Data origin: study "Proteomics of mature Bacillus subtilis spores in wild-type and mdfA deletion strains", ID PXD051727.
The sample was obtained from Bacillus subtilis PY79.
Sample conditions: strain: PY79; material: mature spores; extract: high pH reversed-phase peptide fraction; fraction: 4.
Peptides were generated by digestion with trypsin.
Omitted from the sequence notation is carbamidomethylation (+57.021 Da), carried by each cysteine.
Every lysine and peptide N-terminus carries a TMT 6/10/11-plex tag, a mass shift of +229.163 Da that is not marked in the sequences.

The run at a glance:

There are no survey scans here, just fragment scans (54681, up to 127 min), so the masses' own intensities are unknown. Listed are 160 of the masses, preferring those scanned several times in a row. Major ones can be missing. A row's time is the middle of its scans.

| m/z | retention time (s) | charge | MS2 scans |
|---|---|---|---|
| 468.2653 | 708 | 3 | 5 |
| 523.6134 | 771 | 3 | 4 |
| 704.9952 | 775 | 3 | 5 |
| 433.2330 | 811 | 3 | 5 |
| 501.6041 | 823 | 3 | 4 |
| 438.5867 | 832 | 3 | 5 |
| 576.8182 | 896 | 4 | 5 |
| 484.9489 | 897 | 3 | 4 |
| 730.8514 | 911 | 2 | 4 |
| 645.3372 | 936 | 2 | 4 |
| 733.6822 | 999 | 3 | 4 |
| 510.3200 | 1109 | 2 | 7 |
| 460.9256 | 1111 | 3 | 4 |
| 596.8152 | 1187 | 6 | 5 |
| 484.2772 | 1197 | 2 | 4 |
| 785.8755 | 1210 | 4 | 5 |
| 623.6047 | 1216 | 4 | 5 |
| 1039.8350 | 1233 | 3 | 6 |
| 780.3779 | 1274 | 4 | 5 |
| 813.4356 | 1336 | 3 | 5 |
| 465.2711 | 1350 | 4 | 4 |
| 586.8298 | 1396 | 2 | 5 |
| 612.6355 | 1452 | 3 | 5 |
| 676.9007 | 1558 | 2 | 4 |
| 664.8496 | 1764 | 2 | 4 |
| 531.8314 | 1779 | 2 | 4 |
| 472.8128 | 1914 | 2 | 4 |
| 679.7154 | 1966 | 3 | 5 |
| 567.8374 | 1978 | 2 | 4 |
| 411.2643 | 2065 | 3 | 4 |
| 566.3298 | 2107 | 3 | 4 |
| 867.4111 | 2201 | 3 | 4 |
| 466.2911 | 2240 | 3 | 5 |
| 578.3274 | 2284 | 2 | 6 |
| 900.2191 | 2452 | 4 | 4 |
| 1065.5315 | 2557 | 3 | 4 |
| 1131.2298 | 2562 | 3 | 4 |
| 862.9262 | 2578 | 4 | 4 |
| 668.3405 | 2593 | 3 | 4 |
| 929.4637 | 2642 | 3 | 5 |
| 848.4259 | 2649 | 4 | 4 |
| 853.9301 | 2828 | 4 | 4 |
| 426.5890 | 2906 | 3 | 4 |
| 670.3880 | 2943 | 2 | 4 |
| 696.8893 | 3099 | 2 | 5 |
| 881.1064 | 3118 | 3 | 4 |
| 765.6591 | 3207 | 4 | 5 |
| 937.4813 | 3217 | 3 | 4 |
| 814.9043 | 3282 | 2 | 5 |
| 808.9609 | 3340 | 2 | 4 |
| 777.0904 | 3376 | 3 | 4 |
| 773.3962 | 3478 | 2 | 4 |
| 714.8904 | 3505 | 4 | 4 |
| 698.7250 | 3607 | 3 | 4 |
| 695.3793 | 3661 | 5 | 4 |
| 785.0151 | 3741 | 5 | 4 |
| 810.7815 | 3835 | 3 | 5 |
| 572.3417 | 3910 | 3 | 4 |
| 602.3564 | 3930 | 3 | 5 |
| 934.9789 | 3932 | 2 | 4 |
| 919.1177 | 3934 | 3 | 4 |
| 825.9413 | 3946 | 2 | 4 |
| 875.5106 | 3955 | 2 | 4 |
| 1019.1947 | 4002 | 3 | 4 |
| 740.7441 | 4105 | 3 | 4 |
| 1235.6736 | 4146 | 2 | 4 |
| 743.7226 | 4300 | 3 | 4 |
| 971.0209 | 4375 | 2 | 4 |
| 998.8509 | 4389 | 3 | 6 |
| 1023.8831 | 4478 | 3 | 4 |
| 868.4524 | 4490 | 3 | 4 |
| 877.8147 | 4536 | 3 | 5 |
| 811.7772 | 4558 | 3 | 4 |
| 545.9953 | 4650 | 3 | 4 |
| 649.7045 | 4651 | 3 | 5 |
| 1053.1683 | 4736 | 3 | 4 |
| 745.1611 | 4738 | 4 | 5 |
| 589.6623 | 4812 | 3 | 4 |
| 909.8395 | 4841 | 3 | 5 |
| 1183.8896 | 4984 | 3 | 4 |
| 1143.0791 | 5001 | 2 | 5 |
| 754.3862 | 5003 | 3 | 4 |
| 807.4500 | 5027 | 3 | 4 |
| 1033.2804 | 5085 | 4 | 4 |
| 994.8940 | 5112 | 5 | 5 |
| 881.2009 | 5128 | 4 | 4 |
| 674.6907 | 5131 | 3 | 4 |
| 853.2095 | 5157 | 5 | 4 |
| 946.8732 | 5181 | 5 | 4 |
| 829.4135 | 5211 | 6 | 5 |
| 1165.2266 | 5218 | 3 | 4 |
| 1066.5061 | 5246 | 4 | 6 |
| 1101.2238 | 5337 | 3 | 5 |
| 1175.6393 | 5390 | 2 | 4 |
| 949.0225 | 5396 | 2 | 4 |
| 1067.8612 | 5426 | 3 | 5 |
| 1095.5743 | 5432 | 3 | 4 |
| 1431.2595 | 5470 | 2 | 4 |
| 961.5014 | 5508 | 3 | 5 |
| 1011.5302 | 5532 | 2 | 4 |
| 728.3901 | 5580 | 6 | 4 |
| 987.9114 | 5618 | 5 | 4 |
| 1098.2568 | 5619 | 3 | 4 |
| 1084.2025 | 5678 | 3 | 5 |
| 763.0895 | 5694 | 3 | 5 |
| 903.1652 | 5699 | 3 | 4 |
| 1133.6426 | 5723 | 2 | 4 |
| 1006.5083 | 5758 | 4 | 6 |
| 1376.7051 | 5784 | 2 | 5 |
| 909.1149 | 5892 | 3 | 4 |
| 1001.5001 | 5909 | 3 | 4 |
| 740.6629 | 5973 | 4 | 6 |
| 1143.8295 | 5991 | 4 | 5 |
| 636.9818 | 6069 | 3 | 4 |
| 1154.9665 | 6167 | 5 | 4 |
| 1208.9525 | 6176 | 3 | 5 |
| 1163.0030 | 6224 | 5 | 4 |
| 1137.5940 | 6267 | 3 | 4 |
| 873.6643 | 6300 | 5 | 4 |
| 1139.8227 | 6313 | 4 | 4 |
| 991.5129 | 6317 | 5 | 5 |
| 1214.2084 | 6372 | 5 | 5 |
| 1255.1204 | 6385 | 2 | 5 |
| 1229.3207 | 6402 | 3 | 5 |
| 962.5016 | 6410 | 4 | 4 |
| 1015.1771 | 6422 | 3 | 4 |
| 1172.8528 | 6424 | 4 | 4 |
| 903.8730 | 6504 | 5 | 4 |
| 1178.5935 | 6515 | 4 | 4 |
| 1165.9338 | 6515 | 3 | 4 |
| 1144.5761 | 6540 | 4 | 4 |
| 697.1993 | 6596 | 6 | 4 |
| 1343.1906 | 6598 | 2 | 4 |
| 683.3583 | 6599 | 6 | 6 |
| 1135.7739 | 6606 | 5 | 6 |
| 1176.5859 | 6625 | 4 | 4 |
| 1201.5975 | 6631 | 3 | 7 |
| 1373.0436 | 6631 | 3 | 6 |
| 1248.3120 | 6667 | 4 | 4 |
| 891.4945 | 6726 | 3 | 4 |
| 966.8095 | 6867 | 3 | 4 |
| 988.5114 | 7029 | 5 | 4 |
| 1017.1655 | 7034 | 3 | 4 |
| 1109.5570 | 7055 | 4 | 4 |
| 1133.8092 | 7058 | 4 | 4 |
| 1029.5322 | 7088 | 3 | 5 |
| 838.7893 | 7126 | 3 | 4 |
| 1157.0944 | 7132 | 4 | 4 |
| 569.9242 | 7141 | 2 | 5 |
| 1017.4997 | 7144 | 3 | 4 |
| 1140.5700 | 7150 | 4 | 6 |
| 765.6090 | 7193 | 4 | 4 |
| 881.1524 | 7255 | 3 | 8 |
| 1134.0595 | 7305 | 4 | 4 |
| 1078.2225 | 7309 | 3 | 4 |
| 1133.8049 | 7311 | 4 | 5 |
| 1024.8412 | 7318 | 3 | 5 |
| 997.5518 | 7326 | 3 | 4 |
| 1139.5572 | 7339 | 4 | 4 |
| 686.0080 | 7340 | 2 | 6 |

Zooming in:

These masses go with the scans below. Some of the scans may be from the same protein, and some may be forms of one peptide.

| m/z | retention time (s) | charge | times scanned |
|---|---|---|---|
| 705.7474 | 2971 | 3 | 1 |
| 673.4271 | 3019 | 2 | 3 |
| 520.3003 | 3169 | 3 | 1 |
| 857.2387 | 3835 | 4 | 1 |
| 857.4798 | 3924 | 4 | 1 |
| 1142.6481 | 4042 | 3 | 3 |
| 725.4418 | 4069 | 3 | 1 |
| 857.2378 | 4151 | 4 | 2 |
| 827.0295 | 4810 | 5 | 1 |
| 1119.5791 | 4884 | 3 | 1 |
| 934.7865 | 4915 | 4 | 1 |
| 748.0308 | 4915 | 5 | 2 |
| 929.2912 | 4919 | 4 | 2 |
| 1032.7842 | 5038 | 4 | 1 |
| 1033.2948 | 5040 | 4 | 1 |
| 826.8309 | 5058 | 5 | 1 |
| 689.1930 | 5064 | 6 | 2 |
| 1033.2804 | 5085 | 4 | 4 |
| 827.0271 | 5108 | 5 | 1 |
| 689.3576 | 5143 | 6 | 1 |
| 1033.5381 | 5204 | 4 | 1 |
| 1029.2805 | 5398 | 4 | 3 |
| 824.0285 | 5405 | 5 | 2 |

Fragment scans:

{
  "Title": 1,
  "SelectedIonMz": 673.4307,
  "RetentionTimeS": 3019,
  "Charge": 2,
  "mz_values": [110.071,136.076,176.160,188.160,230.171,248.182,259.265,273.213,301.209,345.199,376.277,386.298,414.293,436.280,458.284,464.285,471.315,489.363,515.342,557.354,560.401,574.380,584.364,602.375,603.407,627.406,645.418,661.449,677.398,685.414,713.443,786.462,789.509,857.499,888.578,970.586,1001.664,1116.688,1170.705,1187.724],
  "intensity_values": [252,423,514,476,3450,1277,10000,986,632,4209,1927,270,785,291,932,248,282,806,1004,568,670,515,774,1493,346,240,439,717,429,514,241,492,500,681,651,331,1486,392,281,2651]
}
Rank 1: N[Deamidated]IVQTAIK
Conf.: 99%
Competing matches: none
Assigned peaks:
  230.171 cleaved tag
  345.199 b1
  376.277 y1
  436.280 y6-NH3 2+
  458.284 b2
  489.363 y2
  557.354 b3
  560.401 y3
  661.449 y4
  685.414 b4
  786.462 b5
  789.509 y5
  857.499 b6
  888.578 y6
  970.586 b7
  1001.664 y7

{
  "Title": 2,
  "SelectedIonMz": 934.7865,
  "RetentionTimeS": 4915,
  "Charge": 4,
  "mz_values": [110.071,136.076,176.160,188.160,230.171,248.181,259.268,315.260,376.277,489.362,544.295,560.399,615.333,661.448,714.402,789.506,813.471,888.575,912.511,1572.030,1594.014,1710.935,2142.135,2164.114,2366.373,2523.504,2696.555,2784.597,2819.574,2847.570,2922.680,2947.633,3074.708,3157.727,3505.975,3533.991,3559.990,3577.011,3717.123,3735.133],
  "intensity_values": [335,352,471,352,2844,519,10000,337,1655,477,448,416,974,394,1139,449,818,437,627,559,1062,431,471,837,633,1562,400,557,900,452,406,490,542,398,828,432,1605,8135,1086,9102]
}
Compared with scan 1, the neutral mass is about 2390.27 Da heavier. Recurring here: that scan's y1, y2, y3, y4, y5 and y6. Shifted by that mass: scan 1's b3 to 2947.633 (b22 here).
Rank 1: AGGEAVVVQGDVTKEEDVKNIVQTAIK plus a sodium ion in place of a proton (+21.982 Da), site not determined
Conf.: 90%
Competing matches: none
Assigned peaks:
  230.171 cleaved tag
  376.277 y1
  489.362 y2
  544.295 b4
  560.399 y3
  615.333 b5
  661.448 y4
  714.402 b6
  789.506 y5
  813.471 b7
  888.575 y6
  1572.030 y10
  2696.555 y18
  2947.633 b22

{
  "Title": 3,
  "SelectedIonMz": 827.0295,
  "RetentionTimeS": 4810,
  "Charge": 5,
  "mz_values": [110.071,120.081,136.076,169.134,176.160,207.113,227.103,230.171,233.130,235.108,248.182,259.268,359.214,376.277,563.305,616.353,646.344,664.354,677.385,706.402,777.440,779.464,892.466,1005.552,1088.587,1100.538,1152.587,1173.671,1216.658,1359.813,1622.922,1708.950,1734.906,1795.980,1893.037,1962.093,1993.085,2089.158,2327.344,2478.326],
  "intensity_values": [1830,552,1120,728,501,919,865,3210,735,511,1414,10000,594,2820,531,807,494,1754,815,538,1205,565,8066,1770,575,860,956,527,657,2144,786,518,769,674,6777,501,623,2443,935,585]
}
Rank 1: EFGTLDIM[Oxidation]INNAGLEN[Deamidated]PVPSHEMPLKDWEK with an M+2 precursor
Conf.: 40%
Competing matches: EFGTLDIM[Oxidation]INN[Deamidated]AGLENPVPSHEMPLKDWEK with an M+2 precursor, 15%; EFGTLDIM[Oxidation]IN[Deamidated]NAGLENPVPSHEMPLKDWEK with an M+2 precursor, 15%; EFGTLDIM[Oxidation]INNAGLENPVPSHEMPLKDWEK with an M+3 precursor, 15%
Assigned peaks (first sequence):
  110.071 immonium H
  120.081 immonium F
  230.171 cleaved tag
  359.214 b1
  376.277 y1
  563.305 b3
  646.344 b4-H2O
  664.354 b4
  777.440 b5
  892.466 b6
  1005.552 b7
  1088.587 b8-CH4SO
  1152.587 b8
  1734.906 b14

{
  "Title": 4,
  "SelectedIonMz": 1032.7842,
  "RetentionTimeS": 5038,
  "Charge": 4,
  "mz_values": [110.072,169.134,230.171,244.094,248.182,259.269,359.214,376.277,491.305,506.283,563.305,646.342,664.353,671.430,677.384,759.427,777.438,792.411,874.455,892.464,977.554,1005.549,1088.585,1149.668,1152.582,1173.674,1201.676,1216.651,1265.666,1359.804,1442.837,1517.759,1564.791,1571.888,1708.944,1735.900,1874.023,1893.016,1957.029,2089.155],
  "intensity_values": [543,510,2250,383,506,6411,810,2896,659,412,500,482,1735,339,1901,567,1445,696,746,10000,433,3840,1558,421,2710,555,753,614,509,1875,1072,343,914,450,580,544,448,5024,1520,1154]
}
Rank 1: EFGTLDIM[Oxidation]INNAGLENPVPSHEMPLKDWEK
Conf.: 90%
Competing matches: none
Assigned peaks:
  110.072 immonium H
  230.171 cleaved tag
  244.094 int. EN
  359.214 b1
  376.277 y1
  506.283 b2
  563.305 b3
  646.342 b4-H2O
  664.353 b4
  759.427 b5-H2O
  777.438 b5
  874.455 b6-H2O
  892.464 b6
  977.554 a7
  1005.549 b7
  1088.585 b8-CH4SO
  1152.582 b8
  1201.676 b9-CH4SO
  1265.666 b9
  1564.791 b12

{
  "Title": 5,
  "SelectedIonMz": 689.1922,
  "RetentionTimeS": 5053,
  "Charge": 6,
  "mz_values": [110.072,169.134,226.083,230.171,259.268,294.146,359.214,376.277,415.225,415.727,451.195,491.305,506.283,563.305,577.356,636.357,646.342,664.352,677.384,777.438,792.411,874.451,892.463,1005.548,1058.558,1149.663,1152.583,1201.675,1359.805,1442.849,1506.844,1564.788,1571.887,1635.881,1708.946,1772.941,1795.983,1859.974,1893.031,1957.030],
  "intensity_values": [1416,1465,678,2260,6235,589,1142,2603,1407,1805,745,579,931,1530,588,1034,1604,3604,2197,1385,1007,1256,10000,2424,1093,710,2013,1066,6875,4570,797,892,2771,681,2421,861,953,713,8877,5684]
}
Rank 1: EFGTLDIM[Oxidation]INNAGLENPVPSHEM[Oxidation]PLKDWDK
Conf.: 99%
Competing matches: none
Assigned peaks:
  110.072 immonium H
  230.171 cleaved tag
  359.214 b1
  376.277 y1
  451.195 int. PSHE
  491.305 y2
  506.283 b2
  563.305 b3
  636.357 a4
  646.342 b4-H2O
  664.352 b4
  677.384 y3
  777.438 b5
  792.411 y4
  874.451 b6-H2O
  892.463 b6
  1005.548 b7
  1149.663 y5
  1152.583 b8
  1201.675 b9-CH4SO
  1359.805 y7
  1442.849 y8-CH4SO
  1506.844 y8
  1564.788 b12
  1571.887 y9-CH4SO
  1635.881 y9
  1708.946 y10-CH4SO
  1772.941 y10
  1795.983 y11-CH4SO
  1859.974 y11
  1893.031 y12-CH4SO
  1957.030 y12

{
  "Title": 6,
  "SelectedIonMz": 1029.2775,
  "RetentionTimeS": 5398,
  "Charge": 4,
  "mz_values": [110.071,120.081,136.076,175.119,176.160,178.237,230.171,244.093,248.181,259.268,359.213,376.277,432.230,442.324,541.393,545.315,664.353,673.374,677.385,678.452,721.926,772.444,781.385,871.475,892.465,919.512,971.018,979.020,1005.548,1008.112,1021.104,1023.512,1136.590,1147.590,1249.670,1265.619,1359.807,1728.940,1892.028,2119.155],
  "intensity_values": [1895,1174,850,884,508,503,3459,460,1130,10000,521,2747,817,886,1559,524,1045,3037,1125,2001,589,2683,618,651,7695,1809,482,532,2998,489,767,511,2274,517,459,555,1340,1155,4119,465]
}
Compared with scan 5, the neutral mass is about 16.03 Da lighter. Recurring here: scan 5's b1, b4, b6, b7, y1, y3 and y7.
Rank 1: EFGTLDIMINNAGLENPVPSHEM[Oxidation]PLKDWDK
Conf.: 90%
Competing matches: none
Assigned peaks:
  110.071 immonium H
  120.081 immonium F
  230.171 cleaved tag
  359.213 b1
  376.277 y1
  664.353 b4
  677.385 y3
  892.465 b6
  979.020 y12 2+
  1005.548 b7
  1136.590 b8
  1249.670 b9
  1359.807 y7

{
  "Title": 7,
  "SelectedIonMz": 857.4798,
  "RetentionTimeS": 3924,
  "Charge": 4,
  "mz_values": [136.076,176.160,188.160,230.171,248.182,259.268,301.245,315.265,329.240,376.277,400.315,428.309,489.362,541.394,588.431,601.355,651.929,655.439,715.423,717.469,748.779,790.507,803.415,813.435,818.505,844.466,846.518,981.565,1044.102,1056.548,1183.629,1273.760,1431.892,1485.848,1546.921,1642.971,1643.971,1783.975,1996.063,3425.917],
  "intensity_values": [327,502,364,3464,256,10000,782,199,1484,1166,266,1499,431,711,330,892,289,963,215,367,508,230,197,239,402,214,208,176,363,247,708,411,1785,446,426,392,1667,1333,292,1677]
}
Rank 1: VVINYYSN[Deamidated]KQDPN[Deamidated]EVKEEVIK
Conf.: 95%
Competing matches: none
Assigned peaks:
  136.076 immonium Y
  230.171 cleaved tag
  301.245 a1
  329.240 b1
  376.277 y1
  400.315 a2
  428.309 b2
  489.362 y2
  541.394 b3
  588.431 y3
  601.355 int. N[Deamidated]KQ
  651.929 y7 2+
  655.439 b4
  715.423 int. EVKE
  717.469 y4
  748.779 y13 3+
  790.507 a5
  818.505 b5
  846.518 y5
  981.565 b6
  1183.629 b8
  1431.892 y8
  1546.921 y9
  1643.971 y10
  1783.975 b11
  1996.063 b13

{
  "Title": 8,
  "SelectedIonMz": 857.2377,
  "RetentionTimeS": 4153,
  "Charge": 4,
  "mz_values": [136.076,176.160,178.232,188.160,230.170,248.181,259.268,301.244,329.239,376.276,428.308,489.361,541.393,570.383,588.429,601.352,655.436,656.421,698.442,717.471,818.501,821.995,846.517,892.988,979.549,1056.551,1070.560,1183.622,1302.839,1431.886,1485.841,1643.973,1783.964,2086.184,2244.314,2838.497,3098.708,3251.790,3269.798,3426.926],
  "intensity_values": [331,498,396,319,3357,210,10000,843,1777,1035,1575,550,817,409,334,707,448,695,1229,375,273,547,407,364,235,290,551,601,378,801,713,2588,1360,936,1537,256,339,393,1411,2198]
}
Against scan 7, the neutral mass is about 0.97 Da lighter. Recurring here: scan 7's b8, b11, y1, y2, y3, y4, y5 and y8.
Rank 1: VVINYYSN[Deamidated]KQDPNEVKEEVIK
Conf.: 95%
Competing matches: none
Assigned peaks:
  136.076 immonium Y
  230.170 cleaved tag
  301.244 a1
  329.239 b1
  376.276 y1
  428.308 b2
  489.361 y2
  541.393 b3
  588.429 y3
  601.352 int. N[Deamidated]KQ
  655.436 b4
  717.471 y4
  818.501 b5
  821.995 y10 2+
  846.517 y5
  1183.622 b8
  1302.839 y7
  1431.886 y8
  1783.964 b11
  2838.497 b18

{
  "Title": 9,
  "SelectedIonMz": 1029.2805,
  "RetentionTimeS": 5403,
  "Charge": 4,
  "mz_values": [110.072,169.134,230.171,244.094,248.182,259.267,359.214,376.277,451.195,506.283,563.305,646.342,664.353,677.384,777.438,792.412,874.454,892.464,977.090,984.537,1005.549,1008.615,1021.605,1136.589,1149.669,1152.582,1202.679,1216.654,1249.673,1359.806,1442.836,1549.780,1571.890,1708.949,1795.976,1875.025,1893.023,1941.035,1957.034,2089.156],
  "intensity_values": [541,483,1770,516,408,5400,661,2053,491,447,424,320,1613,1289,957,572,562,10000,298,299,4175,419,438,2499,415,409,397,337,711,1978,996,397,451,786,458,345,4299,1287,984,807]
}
The same precursor as scan 6 and at about the same time. The peaks in common include that scan's b4, b6, b7, b8, b9, y1, y3 and y7.
Rank 1: EFGTLDIMINNAGLENPVPSHEM[Oxidation]PLKDWDK
Conf.: 85%
Competing matches: none
Assigned peaks:
  110.072 immonium H
  230.171 cleaved tag
  244.094 int. EN
  359.214 b1
  376.277 y1
  451.195 int. PSHE
  506.283 b2
  563.305 b3
  646.342 b4-H2O
  664.353 b4
  677.384 y3
  777.438 b5
  792.412 y4
  874.454 b6-H2O
  892.464 b6
  984.537 int. PLKDWD
  1005.549 b7
  1136.589 b8
  1149.669 y5
  1249.673 b9
  1359.806 y7
  1571.890 y9-CH4SO
  1708.949 y10-CH4SO
  1795.976 y11-CH4SO
  1893.023 y12-CH4SO
  1957.034 y12
  2089.156 y14-CH4SO

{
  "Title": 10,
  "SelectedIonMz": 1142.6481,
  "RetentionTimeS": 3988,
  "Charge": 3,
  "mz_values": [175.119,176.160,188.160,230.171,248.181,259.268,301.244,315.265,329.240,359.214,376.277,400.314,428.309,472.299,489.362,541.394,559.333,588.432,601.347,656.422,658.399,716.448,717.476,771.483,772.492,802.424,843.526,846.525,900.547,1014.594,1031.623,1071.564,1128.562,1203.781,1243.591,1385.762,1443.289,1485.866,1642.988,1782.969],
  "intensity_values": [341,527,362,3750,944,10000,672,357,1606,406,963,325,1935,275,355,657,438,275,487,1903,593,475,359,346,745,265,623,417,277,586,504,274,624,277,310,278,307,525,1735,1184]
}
Same neutral mass as scan 8, in a different charge state, but 3 min earlier. A modification may sit on another residue here, which would move the fragments between the two sites. Recurring here: that scan's b1, b2, b3, y1, y2, y3, y4 and y5.
Rank 1: VVIN[Deamidated]YYSNKQDPNEVKEEVIK
Conf.: 98%
Competing matches: none
Assigned peaks:
  230.171 cleaved tag
  301.244 a1
  329.240 b1
  376.277 y1
  400.314 a2
  428.309 b2
  489.362 y2
  541.394 b3
  588.432 y3
  656.422 b4
  716.448 y8 2+
  717.476 y4
  846.525 y5
  1203.781 y6
  1385.762 y17 2+
  1443.289 y18 2+
  1642.988 y10

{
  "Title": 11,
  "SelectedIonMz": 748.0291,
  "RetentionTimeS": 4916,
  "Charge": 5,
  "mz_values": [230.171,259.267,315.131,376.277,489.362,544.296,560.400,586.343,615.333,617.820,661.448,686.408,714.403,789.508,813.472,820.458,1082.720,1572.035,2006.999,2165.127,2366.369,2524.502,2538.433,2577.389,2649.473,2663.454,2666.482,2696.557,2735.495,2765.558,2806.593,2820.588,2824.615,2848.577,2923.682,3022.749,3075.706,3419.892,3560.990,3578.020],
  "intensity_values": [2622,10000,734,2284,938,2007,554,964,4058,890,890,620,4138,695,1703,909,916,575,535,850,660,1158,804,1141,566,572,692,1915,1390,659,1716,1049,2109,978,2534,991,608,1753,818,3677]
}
Same neutral mass as scan 2, at another charge and at about the same time. Shared peaks include scan 2's b7, y1, y2, y3, y4, y5, y10 and y18.
Rank 1: AGGEAVVVQGDVTKEEDVKNIVQTAIK + a sodium ion in place of a proton (+21.982 Da) (site open)
Conf.: 90%
Competing matches: none
Assigned peaks:
  230.171 cleaved tag
  315.131 int. GGEA
  376.277 y1
  489.362 y2
  544.296 b4
  560.400 y3
  615.333 b5
  661.448 y4
  686.408 a6
  714.403 b6
  789.508 y5
  813.472 b7
  1572.035 y10
  2165.127 b17
  2524.502 y16
  2696.557 y18
  2735.495 b20
  2806.593 y19-H2O
  2820.588 a21
  2824.615 y19
  2848.577 b21
  2923.682 y20
  3022.749 y21
  3075.706 b23

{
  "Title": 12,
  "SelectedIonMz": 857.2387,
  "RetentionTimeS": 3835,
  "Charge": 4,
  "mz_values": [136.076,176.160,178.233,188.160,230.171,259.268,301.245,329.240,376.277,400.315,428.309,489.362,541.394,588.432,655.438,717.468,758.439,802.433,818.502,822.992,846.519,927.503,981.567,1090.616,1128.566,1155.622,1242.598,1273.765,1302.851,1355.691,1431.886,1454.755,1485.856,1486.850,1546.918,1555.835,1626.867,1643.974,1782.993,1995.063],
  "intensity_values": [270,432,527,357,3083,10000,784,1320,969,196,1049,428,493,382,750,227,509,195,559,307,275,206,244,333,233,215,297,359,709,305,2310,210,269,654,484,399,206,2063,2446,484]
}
Same neutral mass as scan 10, in a different charge state, but 3 min earlier. A modification may sit on another residue here, which would move the fragments between the two sites. The peaks in common include that scan's b1, b2, b3, y1, y2, y3, y4 and y5.
Rank 1: VVINYYSNKQDPN[Deamidated]EVKEEVIK
Conf.: 98%
Competing matches: none
Assigned peaks:
  136.076 immonium Y
  230.171 cleaved tag
  301.245 a1
  329.240 b1
  376.277 y1
  400.315 a2
  428.309 b2
  489.362 y2
  541.394 b3
  588.432 y3
  655.438 b4
  717.468 y4
  818.502 b5
  846.519 y5
  927.503 int. PN[Deamidated]EVKE
  981.567 b6
  1302.851 y7
  1431.886 y8
  1546.918 y9
  1643.974 y10
  1782.993 b11
  1995.063 b13

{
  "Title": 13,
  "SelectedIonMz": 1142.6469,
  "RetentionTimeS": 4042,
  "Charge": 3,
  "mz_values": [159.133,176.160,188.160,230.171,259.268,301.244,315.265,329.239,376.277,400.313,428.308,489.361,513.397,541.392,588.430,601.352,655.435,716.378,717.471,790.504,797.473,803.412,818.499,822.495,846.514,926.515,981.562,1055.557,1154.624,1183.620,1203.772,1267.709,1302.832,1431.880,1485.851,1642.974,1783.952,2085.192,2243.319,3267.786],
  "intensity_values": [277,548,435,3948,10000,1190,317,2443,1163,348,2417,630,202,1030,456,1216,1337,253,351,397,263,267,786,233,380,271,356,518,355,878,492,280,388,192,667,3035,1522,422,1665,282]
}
The same neutral mass as scan 8, at another charge, but 2 min earlier. Recurring here: that scan's b11, y1, y2, y3, y4, y5, y7 and y8.
Rank 1: VVINYYSN[Deamidated]KQDPNEVKEEVIK
Conf.: 95%
Competing matches: none
Assigned peaks:
  230.171 cleaved tag
  301.244 a1
  329.239 b1
  376.277 y1
  400.313 a2
  428.308 b2
  489.361 y2
  513.397 a3
  541.392 b3
  588.430 y3
  601.352 int. N[Deamidated]KQ
  655.435 b4
  716.378 int. N[Deamidated]KQD
  717.471 y4
  790.504 a5
  797.473 int. PNEVK
  818.499 b5
  846.514 y5
  926.515 int. PNEVKE
  981.562 b6
  1183.620 b8
  1203.772 y6
  1302.832 y7
  1431.880 y8
  1642.974 y10
  1783.952 b11
  2243.319 y13

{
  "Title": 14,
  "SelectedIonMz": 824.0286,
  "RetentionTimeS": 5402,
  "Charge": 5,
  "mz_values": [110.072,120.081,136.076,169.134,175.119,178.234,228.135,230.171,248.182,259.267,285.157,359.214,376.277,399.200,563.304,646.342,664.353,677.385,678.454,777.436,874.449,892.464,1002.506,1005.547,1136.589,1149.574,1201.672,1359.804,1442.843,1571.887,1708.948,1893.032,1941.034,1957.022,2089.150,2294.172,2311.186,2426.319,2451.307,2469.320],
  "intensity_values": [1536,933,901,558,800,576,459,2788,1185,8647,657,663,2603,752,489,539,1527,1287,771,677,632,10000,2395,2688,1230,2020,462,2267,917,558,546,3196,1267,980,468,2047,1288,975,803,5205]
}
Rank 1: EFGTLDIMINNAGLENPVPSHEM[Oxidation]PLKDWDK with an M+2 precursor
Conf.: 80%
Competing matches: none
Assigned peaks:
  110.072 immonium H
  120.081 immonium F
  228.135 int. IN
  230.171 cleaved tag
  359.214 b1
  376.277 y1
  563.304 b3
  646.342 b4-H2O
  664.353 b4
  677.385 y3
  777.436 b5
  874.449 b6-H2O
  892.464 b6
  1005.547 b7
  1136.589 b8
  1359.804 y7
  1442.843 y8-CH4SO
  1571.887 y9-CH4SO
  1708.948 y10-CH4SO
  1893.032 y12-CH4SO
  1957.022 y12
  2089.150 y14-CH4SO

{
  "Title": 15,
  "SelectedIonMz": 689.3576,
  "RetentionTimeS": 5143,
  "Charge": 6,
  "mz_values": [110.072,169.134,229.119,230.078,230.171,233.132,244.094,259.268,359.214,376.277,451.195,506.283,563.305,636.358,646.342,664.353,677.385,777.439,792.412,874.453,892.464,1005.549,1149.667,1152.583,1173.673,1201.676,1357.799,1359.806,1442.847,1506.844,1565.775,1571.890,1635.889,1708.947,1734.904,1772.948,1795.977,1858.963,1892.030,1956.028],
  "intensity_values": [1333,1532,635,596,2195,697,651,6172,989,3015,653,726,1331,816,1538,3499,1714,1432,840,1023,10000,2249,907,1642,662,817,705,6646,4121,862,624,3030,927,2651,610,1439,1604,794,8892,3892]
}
Rank 1: EFGTLDIM[Oxidation]INN[Deamidated]AGLENPVPSHEMPLKDWEK with an M+2 precursor
Conf.: 35%
Competing matches: EFGTLDIM[Oxidation]IN[Deamidated]NAGLENPVPSHEMPLKDWEK with an M+2 precursor, 30%; EFGTLDIM[Oxidation]INNAGLEN[Deamidated]PVPSHEMPLKDWEK with an M+2 precursor, 15%; EFGTLDIM[Oxidation]INNAGLENPVPSHEMPLKDWEK with an M+3 precursor, 5%
Assigned peaks (first sequence):
  110.072 immonium H
  230.171 cleaved tag
  244.094 int. N[Deamidated]AG
  359.214 b1
  376.277 y1
  451.195 int. PSHE
  506.283 b2
  563.305 b3
  636.358 a4
  646.342 b4-H2O
  664.353 b4
  777.439 b5
  874.453 b6-H2O
  892.464 b6
  1005.549 b7
  1152.583 b8
  1201.676 b9-CH4SO
  1565.775 b12

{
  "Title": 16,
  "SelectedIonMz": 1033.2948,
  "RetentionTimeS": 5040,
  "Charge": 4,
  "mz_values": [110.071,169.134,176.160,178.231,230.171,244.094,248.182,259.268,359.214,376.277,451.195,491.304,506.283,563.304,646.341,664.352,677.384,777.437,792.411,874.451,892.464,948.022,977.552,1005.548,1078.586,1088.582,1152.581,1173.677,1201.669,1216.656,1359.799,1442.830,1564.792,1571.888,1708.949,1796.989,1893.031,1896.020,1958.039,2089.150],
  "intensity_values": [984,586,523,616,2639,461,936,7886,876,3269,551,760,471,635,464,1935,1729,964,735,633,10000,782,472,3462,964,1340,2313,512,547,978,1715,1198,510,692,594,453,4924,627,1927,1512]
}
The same neutral mass as scan 5, at another charge and at about the same time. Shared peaks include that scan's b7, b8, b12, y1, y2, y3, y4 and y7.
Rank 1: EFGTLDIM[Oxidation]INNAGLENPVPSHEM[Oxidation]PLKDWDK
Conf.: 90%
Competing matches: none
Assigned peaks:
  110.071 immonium H
  230.171 cleaved tag
  244.094 int. EN
  359.214 b1
  376.277 y1
  451.195 int. PSHE
  491.304 y2
  506.283 b2
  563.304 b3
  646.341 b4-H2O
  664.352 b4
  677.384 y3
  777.437 b5
  792.411 y4
  874.451 b6-H2O
  892.464 b6
  977.552 a7
  1005.548 b7
  1088.582 b8-CH4SO
  1152.581 b8
  1201.669 b9-CH4SO
  1359.799 y7
  1564.792 b12
  1571.888 y9-CH4SO
  1708.949 y10-CH4SO
  1893.031 y12-CH4SO
  2089.150 y14-CH4SO

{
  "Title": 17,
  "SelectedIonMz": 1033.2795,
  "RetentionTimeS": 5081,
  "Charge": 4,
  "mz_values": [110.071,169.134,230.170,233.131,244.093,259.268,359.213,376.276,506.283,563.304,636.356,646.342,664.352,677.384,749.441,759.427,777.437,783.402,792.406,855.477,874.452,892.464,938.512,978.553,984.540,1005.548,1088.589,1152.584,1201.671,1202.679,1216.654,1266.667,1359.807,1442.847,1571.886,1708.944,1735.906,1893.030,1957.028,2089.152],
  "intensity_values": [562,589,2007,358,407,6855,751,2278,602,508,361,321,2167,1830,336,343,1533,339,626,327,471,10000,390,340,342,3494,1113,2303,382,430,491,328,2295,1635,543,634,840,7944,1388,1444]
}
The same neutral mass as scan 5, at another charge and at about the same time. Recurring here: that scan's b6, b7, b8, y1, y3, y4, y7 and y12.
Rank 1: EFGTLDIM[Oxidation]INNAGLENPVPSHEM[Oxidation]PLKDWDK
Conf.: 90%
Competing matches: none
Assigned peaks:
  110.071 immonium H
  230.170 cleaved tag
  244.093 int. EN
  359.213 b1
  376.276 y1
  506.283 b2
  563.304 b3
  636.356 a4
  646.342 b4-H2O
  664.352 b4
  677.384 y3
  749.441 a5
  759.427 b5-H2O
  777.437 b5
  792.406 y4
  874.452 b6-H2O
  892.464 b6
  984.540 int. PLKDWD
  1005.548 b7
  1088.589 b8-CH4SO
  1152.584 b8
  1201.671 b9-CH4SO
  1202.679 b9-CH4SO M+1
  1359.807 y7
  1442.847 y8-CH4SO
  1571.886 y9-CH4SO
  1708.944 y10-CH4SO
  1893.030 y12-CH4SO
  1957.028 y12
  2089.152 y14-CH4SO

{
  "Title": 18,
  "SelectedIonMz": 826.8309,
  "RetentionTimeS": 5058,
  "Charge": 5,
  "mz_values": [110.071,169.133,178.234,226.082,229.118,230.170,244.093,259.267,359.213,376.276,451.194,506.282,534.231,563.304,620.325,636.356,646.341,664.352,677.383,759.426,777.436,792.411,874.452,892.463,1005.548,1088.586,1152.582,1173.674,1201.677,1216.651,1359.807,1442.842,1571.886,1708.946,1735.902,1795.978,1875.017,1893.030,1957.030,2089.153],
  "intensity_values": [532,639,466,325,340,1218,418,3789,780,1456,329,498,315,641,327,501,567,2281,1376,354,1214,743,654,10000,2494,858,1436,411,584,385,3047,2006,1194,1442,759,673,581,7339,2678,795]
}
The same neutral mass as scan 5, in a different charge state and at about the same time. Recurring here: scan 5's b6, b7, b8, y1, y3, y4, y7 and y12.
Rank 1: EFGTLDIM[Oxidation]INNAGLENPVPSHEM[Oxidation]PLKDWDK
Conf.: 90%
Competing matches: none
Assigned peaks:
  110.071 immonium H
  226.082 int. EN-H2O
  229.118 int. LD
  230.170 cleaved tag
  244.093 int. EN
  359.213 b1
  376.276 y1
  451.194 int. PSHE
  506.282 b2
  563.304 b3
  636.356 a4
  646.341 b4-H2O
  664.352 b4
  677.383 y3
  759.426 b5-H2O
  777.436 b5
  792.411 y4
  874.452 b6-H2O
  892.463 b6
  1005.548 b7
  1088.586 b8-CH4SO
  1152.582 b8
  1201.677 b9-CH4SO
  1359.807 y7
  1442.842 y8-CH4SO
  1571.886 y9-CH4SO
  1708.946 y10-CH4SO
  1795.978 y11-CH4SO
  1893.030 y12-CH4SO
  1957.030 y12
  2089.153 y14-CH4SO

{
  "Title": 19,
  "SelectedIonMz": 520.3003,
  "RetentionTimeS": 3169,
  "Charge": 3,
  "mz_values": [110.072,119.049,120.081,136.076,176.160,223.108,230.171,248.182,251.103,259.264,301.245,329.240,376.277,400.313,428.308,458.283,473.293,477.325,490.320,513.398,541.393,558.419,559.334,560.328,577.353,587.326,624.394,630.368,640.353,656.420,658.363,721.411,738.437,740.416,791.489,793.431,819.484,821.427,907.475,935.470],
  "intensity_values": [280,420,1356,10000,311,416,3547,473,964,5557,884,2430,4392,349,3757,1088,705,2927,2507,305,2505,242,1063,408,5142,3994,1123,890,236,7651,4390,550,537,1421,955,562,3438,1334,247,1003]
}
Against scan 13, the neutral mass is about 1867.04 Da lighter. Recurring here: that scan's b1, b2, b3 and y1.
Rank 1: VVIN[Deamidated]YYSNK
Conf.: 99%
Competing matches: none
Assigned peaks:
  136.076 immonium Y
  223.108 int. YS-CO
  230.171 cleaved tag
  251.103 int. YS
  301.245 a1
  329.240 b1
  376.277 y1
  400.313 a2
  428.308 b2
  473.293 y2-NH3
  490.320 y2
  513.398 a3
  541.393 b3
  560.328 y3-NH3
  577.353 y3
  656.420 b4
  740.416 y4
  791.489 a5
  819.484 b5

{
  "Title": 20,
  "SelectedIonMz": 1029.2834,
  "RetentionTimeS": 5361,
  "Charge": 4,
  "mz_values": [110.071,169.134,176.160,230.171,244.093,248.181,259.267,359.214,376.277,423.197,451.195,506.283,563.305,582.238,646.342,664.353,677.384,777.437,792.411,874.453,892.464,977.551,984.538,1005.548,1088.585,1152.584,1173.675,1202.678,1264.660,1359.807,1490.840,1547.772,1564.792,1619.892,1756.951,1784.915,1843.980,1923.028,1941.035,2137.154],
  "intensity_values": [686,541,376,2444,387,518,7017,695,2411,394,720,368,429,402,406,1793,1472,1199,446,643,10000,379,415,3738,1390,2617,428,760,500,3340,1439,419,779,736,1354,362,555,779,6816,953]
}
The same precursor as scan 9. A modification may sit on another residue here, which would move the fragments between the two sites. Shared peaks include scan 9's b4, b5, b6, b7, y1, y3, y4 and y7.
Rank 1: EFGTLDIM[Oxidation]INNAGLENPVPSHEMPLKDWDK
Conf.: 99%
Competing matches: none
Assigned peaks:
  110.071 immonium H
  230.171 cleaved tag
  244.093 int. EN
  359.214 b1
  376.277 y1
  451.195 int. PSHE
  506.283 b2
  563.305 b3
  582.238 int. PSHEM
  646.342 b4-H2O
  664.353 b4
  677.384 y3
  777.437 b5
  792.411 y4
  892.464 b6
  977.551 a7
  984.538 int. PLKDWD
  1005.548 b7
  1088.585 b8-CH4SO
  1152.584 b8
  1359.807 y7
  1490.840 y8
  1547.772 b12-NH3
  1564.792 b12
  1619.892 y9
  1756.951 y10
  1843.980 y11
  1923.028 y12-H2O
  1941.035 y12
  2137.154 y14

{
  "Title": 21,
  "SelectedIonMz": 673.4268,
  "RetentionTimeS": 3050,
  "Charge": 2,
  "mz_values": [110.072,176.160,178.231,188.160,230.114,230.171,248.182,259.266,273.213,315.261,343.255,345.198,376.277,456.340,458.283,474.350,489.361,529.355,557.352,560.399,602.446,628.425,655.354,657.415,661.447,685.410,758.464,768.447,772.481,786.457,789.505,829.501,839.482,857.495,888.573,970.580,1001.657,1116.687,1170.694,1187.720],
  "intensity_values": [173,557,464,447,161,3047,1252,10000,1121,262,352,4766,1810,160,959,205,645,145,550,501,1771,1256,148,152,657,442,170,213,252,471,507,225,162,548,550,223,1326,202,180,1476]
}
The same precursor as scan 1. Shared peaks include that scan's b7, y1, y2, y3, y4, y5, y6 and y7.
Rank 1: N[Deamidated]IVQTAIK
Conf.: 99%
Competing matches: none
Assigned peaks:
  230.171 cleaved tag
  345.198 b1
  376.277 y1
  458.283 b2
  489.361 y2
  529.355 a3
  557.352 b3
  560.399 y3
  657.415 a4
  661.447 y4
  685.410 b4
  758.464 a5
  768.447 b5-H2O
  772.481 y5-NH3
  786.457 b5
  789.505 y5
  829.501 a6
  839.482 b6-H2O
  857.495 b6
  888.573 y6
  970.580 b7
  1001.657 y7

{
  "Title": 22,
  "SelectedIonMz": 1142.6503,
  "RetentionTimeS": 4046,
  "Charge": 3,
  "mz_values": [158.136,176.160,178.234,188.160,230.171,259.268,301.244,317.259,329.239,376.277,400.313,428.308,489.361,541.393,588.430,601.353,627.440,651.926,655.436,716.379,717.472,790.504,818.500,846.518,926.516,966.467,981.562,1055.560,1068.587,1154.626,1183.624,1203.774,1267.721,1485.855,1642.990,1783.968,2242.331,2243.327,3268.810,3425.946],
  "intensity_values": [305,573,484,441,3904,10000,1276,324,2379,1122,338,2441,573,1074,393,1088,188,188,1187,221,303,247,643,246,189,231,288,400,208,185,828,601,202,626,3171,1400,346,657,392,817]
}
Same neutral mass as scan 12, at another charge, but 4 min later. A modification may sit on another residue here, which would move the fragments between the two sites. The peaks in common include that scan's b4, b5, b6, y1, y2, y3, y4 and y5.
Rank 1: VVINYYSN[Deamidated]KQDPNEVKEEVIK
Conf.: 90%
Competing matches: none
Assigned peaks:
  230.171 cleaved tag
  301.244 a1
  329.239 b1
  376.277 y1
  400.313 a2
  428.308 b2
  489.361 y2
  541.393 b3
  588.430 y3
  601.353 int. N[Deamidated]KQ
  627.440 a4
  651.926 y7 2+
  655.436 b4
  716.379 int. N[Deamidated]KQD
  717.472 y4
  790.504 a5
  818.500 b5
  846.518 y5
  926.516 int. PNEVKE
  981.562 b6
  1068.587 b7
  1183.624 b8
  1203.774 y6
  1642.990 y10
  1783.968 b11
  2243.327 y13
  3425.946 precursor

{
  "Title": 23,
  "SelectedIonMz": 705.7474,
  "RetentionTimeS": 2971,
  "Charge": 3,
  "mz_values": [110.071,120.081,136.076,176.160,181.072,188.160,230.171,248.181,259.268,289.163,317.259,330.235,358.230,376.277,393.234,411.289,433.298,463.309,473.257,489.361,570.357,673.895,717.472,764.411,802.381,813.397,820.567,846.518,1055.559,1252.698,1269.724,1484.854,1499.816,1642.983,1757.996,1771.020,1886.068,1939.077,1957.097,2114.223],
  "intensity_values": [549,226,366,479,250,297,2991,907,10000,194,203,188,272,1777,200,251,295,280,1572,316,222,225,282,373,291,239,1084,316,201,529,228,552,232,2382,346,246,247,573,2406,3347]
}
Against scan 13, the neutral mass is about 1310.70 Da lighter. Recurring here: that scan's y1, y2, y4, y5 and y10. Shifted by that mass: scan 13's b11 to 473.257 (b2 here).
Rank 1: QDPNEVKEEVIK
Conf.: 99%
Competing matches: none
Assigned peaks:
  230.171 cleaved tag
  330.235 a1
  358.230 b1
  376.277 y1
  473.257 b2
  489.361 y2
  717.472 y4
  764.411 b9 2+
  813.397 b5
  846.518 y5
  1252.698 b7-NH3
  1269.724 b7
  1642.983 y10
  1757.996 y11

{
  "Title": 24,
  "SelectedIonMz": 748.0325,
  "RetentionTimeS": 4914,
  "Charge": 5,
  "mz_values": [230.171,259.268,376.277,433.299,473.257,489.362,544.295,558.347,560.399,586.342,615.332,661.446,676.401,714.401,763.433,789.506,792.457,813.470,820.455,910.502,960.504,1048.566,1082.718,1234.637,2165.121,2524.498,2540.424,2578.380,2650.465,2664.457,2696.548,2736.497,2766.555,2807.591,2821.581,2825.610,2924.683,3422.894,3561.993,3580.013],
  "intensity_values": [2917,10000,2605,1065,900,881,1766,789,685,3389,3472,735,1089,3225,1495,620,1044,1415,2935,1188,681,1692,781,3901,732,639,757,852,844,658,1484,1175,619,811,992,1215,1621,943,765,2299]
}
Same neutral mass as scan 2, at another charge and at about the same time. A modification may sit on another residue here, which would move the fragments between the two sites. Shared peaks include scan 2's b6, b7, y1, y2, y3, y4, y5 and y18.
Rank 1: AGGEAVVVQGDVTKEEDVKNIVQTAIK plus a sodium ion in place of a proton (+21.982 Da), site not determined
Conf.: 90%
Competing matches: none
Assigned peaks:
  230.171 cleaved tag
  376.277 y1
  489.362 y2
  544.295 b4
  560.399 y3
  615.332 b5
  661.446 y4
  714.401 b6
  789.506 y5
  813.470 b7
  1234.637 b11
  2165.121 b17
  2696.548 y18
  2807.591 y19-NH3

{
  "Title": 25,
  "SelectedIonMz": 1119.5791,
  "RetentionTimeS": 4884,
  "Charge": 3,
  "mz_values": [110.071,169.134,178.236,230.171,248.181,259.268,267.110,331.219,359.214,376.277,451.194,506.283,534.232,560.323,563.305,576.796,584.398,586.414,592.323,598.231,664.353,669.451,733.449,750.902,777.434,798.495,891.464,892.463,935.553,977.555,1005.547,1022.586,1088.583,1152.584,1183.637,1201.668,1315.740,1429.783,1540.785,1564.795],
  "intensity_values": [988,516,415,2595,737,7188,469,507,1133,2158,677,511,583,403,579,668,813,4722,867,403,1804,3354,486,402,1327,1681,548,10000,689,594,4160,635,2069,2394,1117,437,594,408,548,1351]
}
Against scan 6, the neutral mass is about 757.37 Da lighter. Recurring here: scan 6's b1, b4, b6, b7 and y1.
Rank 1: EFGTLDIM[Oxidation]INNAGLENPVPSHEM[Oxidation]PLK
Conf.: 99%
Competing matches: none
Assigned peaks:
  110.071 immonium H
  230.171 cleaved tag
  267.110 int. HE
  331.219 a1
  359.214 b1
  376.277 y1
  451.194 int. PSHE
  506.283 b2
  560.323 y8-CH4SO 2+
  563.305 b3
  586.414 y3
  592.323 y8 2+
  598.231 int. PSHEM[Oxidation]
  664.353 b4
  669.451 y4-CH4SO
  733.449 y4
  777.434 b5
  798.495 y5-CH4SO
  892.463 b6
  935.553 y6-CH4SO
  977.555 a7
  1005.547 b7
  1022.586 y7-CH4SO
  1088.583 b8-CH4SO
  1152.584 b8
  1183.637 y8
  1201.668 b9-CH4SO
  1564.795 b12

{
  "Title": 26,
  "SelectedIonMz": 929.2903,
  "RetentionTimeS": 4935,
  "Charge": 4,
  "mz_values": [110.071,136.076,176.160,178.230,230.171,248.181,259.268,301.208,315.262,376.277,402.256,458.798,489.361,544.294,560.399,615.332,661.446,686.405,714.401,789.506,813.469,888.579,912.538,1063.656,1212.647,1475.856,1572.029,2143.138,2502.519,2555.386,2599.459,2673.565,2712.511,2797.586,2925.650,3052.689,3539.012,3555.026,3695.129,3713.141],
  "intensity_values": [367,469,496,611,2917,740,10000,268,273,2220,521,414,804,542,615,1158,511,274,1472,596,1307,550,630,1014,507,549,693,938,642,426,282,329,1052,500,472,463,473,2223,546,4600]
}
Relative to scan 11, this peptide measures about 21.98 Da lighter. Shared peaks include that scan's b6, b7, y1, y2, y3, y4, y5 and y10. Moved by the same mass: that scan's b17 to 2143.138, y16 to 2502.519.
Rank 1: AGGEAVVVQGDVTKEEDVKNIVQTAIK
Conf.: 99%
Competing matches: none
Assigned peaks:
  230.171 cleaved tag
  301.208 b1
  376.277 y1
  489.361 y2
  544.294 b4
  560.399 y3
  615.332 b5
  661.446 y4
  686.405 a6
  714.401 b6
  789.506 y5
  813.469 b7
  888.579 y6
  912.538 b8
  1212.647 b11
  1572.029 y10
  2143.138 b17
  2502.519 y16
  2599.459 b19
  2925.650 b22

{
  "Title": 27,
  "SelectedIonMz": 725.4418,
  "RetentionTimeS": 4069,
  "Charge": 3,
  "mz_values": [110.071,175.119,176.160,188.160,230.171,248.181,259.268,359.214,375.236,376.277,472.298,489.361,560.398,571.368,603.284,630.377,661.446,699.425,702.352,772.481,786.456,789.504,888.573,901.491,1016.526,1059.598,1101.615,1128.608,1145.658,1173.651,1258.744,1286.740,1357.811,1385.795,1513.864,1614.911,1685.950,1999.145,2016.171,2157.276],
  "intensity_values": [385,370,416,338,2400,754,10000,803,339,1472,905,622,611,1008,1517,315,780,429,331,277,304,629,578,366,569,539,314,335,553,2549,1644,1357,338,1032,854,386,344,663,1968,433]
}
Relative to scan 26, this peptide measures about 1539.83 Da lighter. The peaks in common include that scan's y1, y2, y3, y4, y5 and y6. Moved by the same mass: scan 26's b22 to 1385.795 (b8 here).
Rank 1: EEDVKNIVQTAIK
Conf.: 99%
Competing matches: none
Assigned peaks:
  230.171 cleaved tag
  359.214 b1
  376.277 y1
  489.361 y2
  560.398 y3
  603.284 b3
  661.446 y4
  702.352 b4
  772.481 y5-NH3
  789.504 y5
  888.573 y6
  1145.658 a6
  1173.651 b6
  1258.744 a7
  1286.740 b7
  1357.811 a8
  1385.795 b8
  1513.864 b9
  1614.911 b10
  1685.950 b11

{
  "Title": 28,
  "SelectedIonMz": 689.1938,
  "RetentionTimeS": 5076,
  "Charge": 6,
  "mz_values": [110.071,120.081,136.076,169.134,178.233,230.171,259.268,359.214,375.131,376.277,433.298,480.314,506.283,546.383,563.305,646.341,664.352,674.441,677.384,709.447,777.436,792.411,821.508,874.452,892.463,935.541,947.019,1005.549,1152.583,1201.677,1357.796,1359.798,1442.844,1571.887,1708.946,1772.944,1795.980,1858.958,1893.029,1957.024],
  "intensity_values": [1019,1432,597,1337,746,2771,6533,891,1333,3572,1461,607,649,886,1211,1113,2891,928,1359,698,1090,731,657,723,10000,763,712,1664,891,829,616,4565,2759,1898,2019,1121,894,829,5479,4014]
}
Same neutral mass as scan 18, in a different charge state and at about the same time. The peaks in common include that scan's b6, b7, b8, y1, y3, y4, y7 and y12.
Rank 1: EFGTLDIM[Oxidation]INNAGLENPVPSHEM[Oxidation]PLKDWDK
Conf.: 90%
Competing matches: none
Assigned peaks:
  110.071 immonium H
  120.081 immonium F
  230.171 cleaved tag
  359.214 b1
  376.277 y1
  506.283 b2
  563.305 b3
  646.341 b4-H2O
  664.352 b4
  677.384 y3
  777.436 b5
  792.411 y4
  874.452 b6-H2O
  892.463 b6
  1005.549 b7
  1152.583 b8
  1201.677 b9-CH4SO
  1359.798 y7
  1442.844 y8-CH4SO
  1571.887 y9-CH4SO
  1708.946 y10-CH4SO
  1772.944 y10
  1795.980 y11-CH4SO
  1893.029 y12-CH4SO
  1957.024 y12

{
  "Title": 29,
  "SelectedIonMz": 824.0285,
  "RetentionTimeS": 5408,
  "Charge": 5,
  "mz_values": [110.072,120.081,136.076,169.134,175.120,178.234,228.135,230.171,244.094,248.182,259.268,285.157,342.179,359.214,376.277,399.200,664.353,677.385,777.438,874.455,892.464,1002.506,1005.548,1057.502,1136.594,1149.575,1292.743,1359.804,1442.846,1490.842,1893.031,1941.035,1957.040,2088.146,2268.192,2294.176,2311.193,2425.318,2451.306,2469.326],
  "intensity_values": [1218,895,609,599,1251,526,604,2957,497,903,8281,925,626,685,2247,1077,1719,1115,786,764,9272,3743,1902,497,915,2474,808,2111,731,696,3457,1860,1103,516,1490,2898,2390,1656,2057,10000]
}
Rank 1: EFGTLDIM[Oxidation]IN[Deamidated]NAGLENPVPSHEMPLKDWDK with an M+1 precursor
Conf.: 25%
Competing matches: EFGTLDIM[Oxidation]INN[Deamidated]AGLENPVPSHEMPLKDWDK with an M+1 precursor, 20%; EFGTLDIM[Oxidation]INNAGLEN[Deamidated]PVPSHEMPLKDWDK with an M+1 precursor, 20%; EFGTLDIM[Oxidation]INNAGLENPVPSHEMPLKDWDK with an M+2 precursor, 15%
Assigned peaks (first sequence):
  110.072 immonium H
  120.081 immonium F
  230.171 cleaved tag
  359.214 b1
  376.277 y1
  664.353 b4
  677.385 y3
  777.438 b5
  892.464 b6
  1005.548 b7
  1359.804 y7
  1490.842 y8
  1941.035 y12

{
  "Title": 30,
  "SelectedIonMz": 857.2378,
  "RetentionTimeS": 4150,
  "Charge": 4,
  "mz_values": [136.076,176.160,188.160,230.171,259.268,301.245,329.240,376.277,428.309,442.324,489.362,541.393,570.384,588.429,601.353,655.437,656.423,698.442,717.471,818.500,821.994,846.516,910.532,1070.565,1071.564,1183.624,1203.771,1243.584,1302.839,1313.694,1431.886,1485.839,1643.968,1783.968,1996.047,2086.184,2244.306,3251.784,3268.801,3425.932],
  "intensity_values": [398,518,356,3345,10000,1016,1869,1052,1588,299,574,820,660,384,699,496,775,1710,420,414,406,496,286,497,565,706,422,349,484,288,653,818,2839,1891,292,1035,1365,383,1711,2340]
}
Same neutral mass as scan 10, at another charge, but 3 min later. A modification may sit on another residue here, which would move the fragments between the two sites. Recurring here: that scan's b2, b3, y1, y2, y3, y4, y5 and y6.
Rank 1: VVINYYSN[Deamidated]KQDPNEVKEEVIK
Conf.: 95%
Competing matches: none
Assigned peaks:
  136.076 immonium Y
  230.171 cleaved tag
  301.245 a1
  329.240 b1
  376.277 y1
  428.309 b2
  489.362 y2
  541.393 b3
  588.429 y3
  601.353 int. N[Deamidated]KQ
  655.437 b4
  717.471 y4
  818.500 b5
  821.994 y10 2+
  846.516 y5
  1183.624 b8
  1203.771 y6
  1302.839 y7
  1431.886 y8
  1783.968 b11
  3425.932 precursor

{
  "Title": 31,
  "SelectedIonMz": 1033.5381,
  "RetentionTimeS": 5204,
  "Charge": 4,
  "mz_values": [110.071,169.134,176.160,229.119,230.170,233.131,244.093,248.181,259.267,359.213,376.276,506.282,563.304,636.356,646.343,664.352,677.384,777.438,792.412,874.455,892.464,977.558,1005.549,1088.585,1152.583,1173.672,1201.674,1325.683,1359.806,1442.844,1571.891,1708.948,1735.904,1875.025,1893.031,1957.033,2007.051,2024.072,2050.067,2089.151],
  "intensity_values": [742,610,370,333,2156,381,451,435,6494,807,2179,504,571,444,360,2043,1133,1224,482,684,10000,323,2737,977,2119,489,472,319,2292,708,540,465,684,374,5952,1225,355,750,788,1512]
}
Rank 1: EFGTLDIM[Oxidation]INN[Deamidated]AGLENPVPSHEMPLKDWEK with an M+2 precursor
Conf.: 30%
Competing matches: EFGTLDIM[Oxidation]IN[Deamidated]NAGLENPVPSHEMPLKDWEK with an M+2 precursor, 25%; EFGTLDIM[Oxidation]INNAGLEN[Deamidated]PVPSHEMPLKDWEK with an M+2 precursor, 20%; EFGTLDIM[Oxidation]INNAGLENPVPSHEMPLKDWEK with an M+3 precursor, 10%
Assigned peaks (first sequence):
  110.071 immonium H
  229.119 int. LD
  230.170 cleaved tag
  244.093 int. EN
  359.213 b1
  376.276 y1
  506.282 b2
  563.304 b3
  636.356 a4
  646.343 b4-H2O
  664.352 b4
  777.438 b5
  874.455 b6-H2O
  892.464 b6
  977.558 a7
  1005.549 b7
  1088.585 b8-CH4SO
  1152.583 b8
  1201.674 b9-CH4SO

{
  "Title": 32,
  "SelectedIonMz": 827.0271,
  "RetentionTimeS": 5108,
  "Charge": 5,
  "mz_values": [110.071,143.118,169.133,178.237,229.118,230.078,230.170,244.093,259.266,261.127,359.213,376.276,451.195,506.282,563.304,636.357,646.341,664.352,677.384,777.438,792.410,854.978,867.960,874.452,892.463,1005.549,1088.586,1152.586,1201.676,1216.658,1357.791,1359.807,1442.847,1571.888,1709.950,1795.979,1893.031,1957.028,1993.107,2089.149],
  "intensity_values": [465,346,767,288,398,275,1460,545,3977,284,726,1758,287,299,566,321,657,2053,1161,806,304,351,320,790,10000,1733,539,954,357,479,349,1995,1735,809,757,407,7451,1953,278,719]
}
Rank 1: EFGTLDIM[Oxidation]INNAGLEN[Deamidated]PVPSHEMPLKDWEK with an M+2 precursor
Conf.: 35%
Competing matches: EFGTLDIM[Oxidation]INN[Deamidated]AGLENPVPSHEMPLKDWEK with an M+2 precursor, 20%; EFGTLDIM[Oxidation]IN[Deamidated]NAGLENPVPSHEMPLKDWEK with an M+2 precursor, 20%; EFGTLDIM[Oxidation]INNAGLENPVPSHEMPLKDWEK with an M+3 precursor, 15%
Assigned peaks (first sequence):
  110.071 immonium H
  229.118 int. LD
  230.170 cleaved tag
  261.127 int. IM[Oxidation]
  359.213 b1
  376.276 y1
  451.195 int. PSHE
  506.282 b2
  563.304 b3
  636.357 a4
  646.341 b4-H2O
  664.352 b4
  777.438 b5
  874.452 b6-H2O
  892.463 b6
  1005.549 b7
  1088.586 b8-CH4SO
  1152.586 b8
  1201.676 b9-CH4SO

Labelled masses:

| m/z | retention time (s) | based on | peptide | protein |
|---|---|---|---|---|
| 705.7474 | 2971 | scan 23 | QDPNEVKEEVIK | gdh |
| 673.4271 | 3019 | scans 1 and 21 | N[Deamidated]IVQTAIK | gdh |
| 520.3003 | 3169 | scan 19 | VVIN[Deamidated]YYSNK | gdh |
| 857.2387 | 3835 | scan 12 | VVINYYSNKQDPN[Deamidated]EVKEEVIK | gdh |
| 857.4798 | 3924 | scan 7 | VVINYYSN[Deamidated]KQDPN[Deamidated]EVKEEVIK | gdh |
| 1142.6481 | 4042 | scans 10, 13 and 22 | VVIN[Deamidated]YYSNKQDPNEVKEEVIK | gdh |
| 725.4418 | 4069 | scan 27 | EEDVKNIVQTAIK | gdh |
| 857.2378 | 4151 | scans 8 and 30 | VVINYYSN[Deamidated]KQDPNEVKEEVIK | gdh |
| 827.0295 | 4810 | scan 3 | EFGTLDIM[Oxidation]INNAGLEN[Deamidated]PVPSHEMPLKDWEK with an M+2 precursor (uncertain) | a variant or close relative of gdh |
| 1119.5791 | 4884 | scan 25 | EFGTLDIM[Oxidation]INNAGLENPVPSHEM[Oxidation]PLK | gdh |
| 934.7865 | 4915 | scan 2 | AGGEAVVVQGDVTKEEDVKNIVQTAIK and a sodium ion in place of a proton (+21.982 Da), position not fixed by the fragments | gdh |
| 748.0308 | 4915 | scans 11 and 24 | AGGEAVVVQGDVTKEEDVKNIVQTAIK with a sodium ion in place of a proton (+21.982 Da); the site is not settled | gdh |
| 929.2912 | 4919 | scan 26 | AGGEAVVVQGDVTKEEDVKNIVQTAIK | gdh |
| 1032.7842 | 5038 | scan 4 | EFGTLDIM[Oxidation]INNAGLENPVPSHEMPLKDWEK | a variant or close relative of gdh |
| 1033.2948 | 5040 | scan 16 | EFGTLDIM[Oxidation]INNAGLENPVPSHEM[Oxidation]PLKDWDK | gdh |
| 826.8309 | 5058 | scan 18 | EFGTLDIM[Oxidation]INNAGLENPVPSHEM[Oxidation]PLKDWDK | gdh |
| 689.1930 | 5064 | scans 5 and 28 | EFGTLDIM[Oxidation]INNAGLENPVPSHEM[Oxidation]PLKDWDK | gdh |
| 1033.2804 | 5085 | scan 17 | EFGTLDIM[Oxidation]INNAGLENPVPSHEM[Oxidation]PLKDWDK | gdh |
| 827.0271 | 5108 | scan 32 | EFGTLDIM[Oxidation]INNAGLEN[Deamidated]PVPSHEMPLKDWEK with an M+2 precursor (uncertain) | a variant or close relative of gdh |
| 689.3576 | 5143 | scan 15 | EFGTLDIM[Oxidation]INN[Deamidated]AGLENPVPSHEMPLKDWEK with an M+2 precursor (uncertain) | a variant or close relative of gdh |
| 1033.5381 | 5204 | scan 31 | EFGTLDIM[Oxidation]INN[Deamidated]AGLENPVPSHEMPLKDWEK with an M+2 precursor (uncertain) | a variant or close relative of gdh |
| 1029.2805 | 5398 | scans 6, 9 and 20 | EFGTLDIM[Oxidation]INNAGLENPVPSHEMPLKDWDK | gdh |
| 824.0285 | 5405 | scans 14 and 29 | EFGTLDIMINNAGLENPVPSHEM[Oxidation]PLKDWDK with an M+2 precursor (uncertain) | gdh, if the peptide is right |

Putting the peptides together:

- Scans 1, 2, 3, 4, 5, 6, 7, 8, 9, 10, 11, 12, 13, 15, 16, 17, 18, 19, 20, 21, 22, 23, 24, 25, 26, 27, 28, 30, 31 and 32: 9 peptides of Glucose 1-dehydrogenase (gdh, P12310) or of its close relatives. Scans 14 and 29 may belong here too.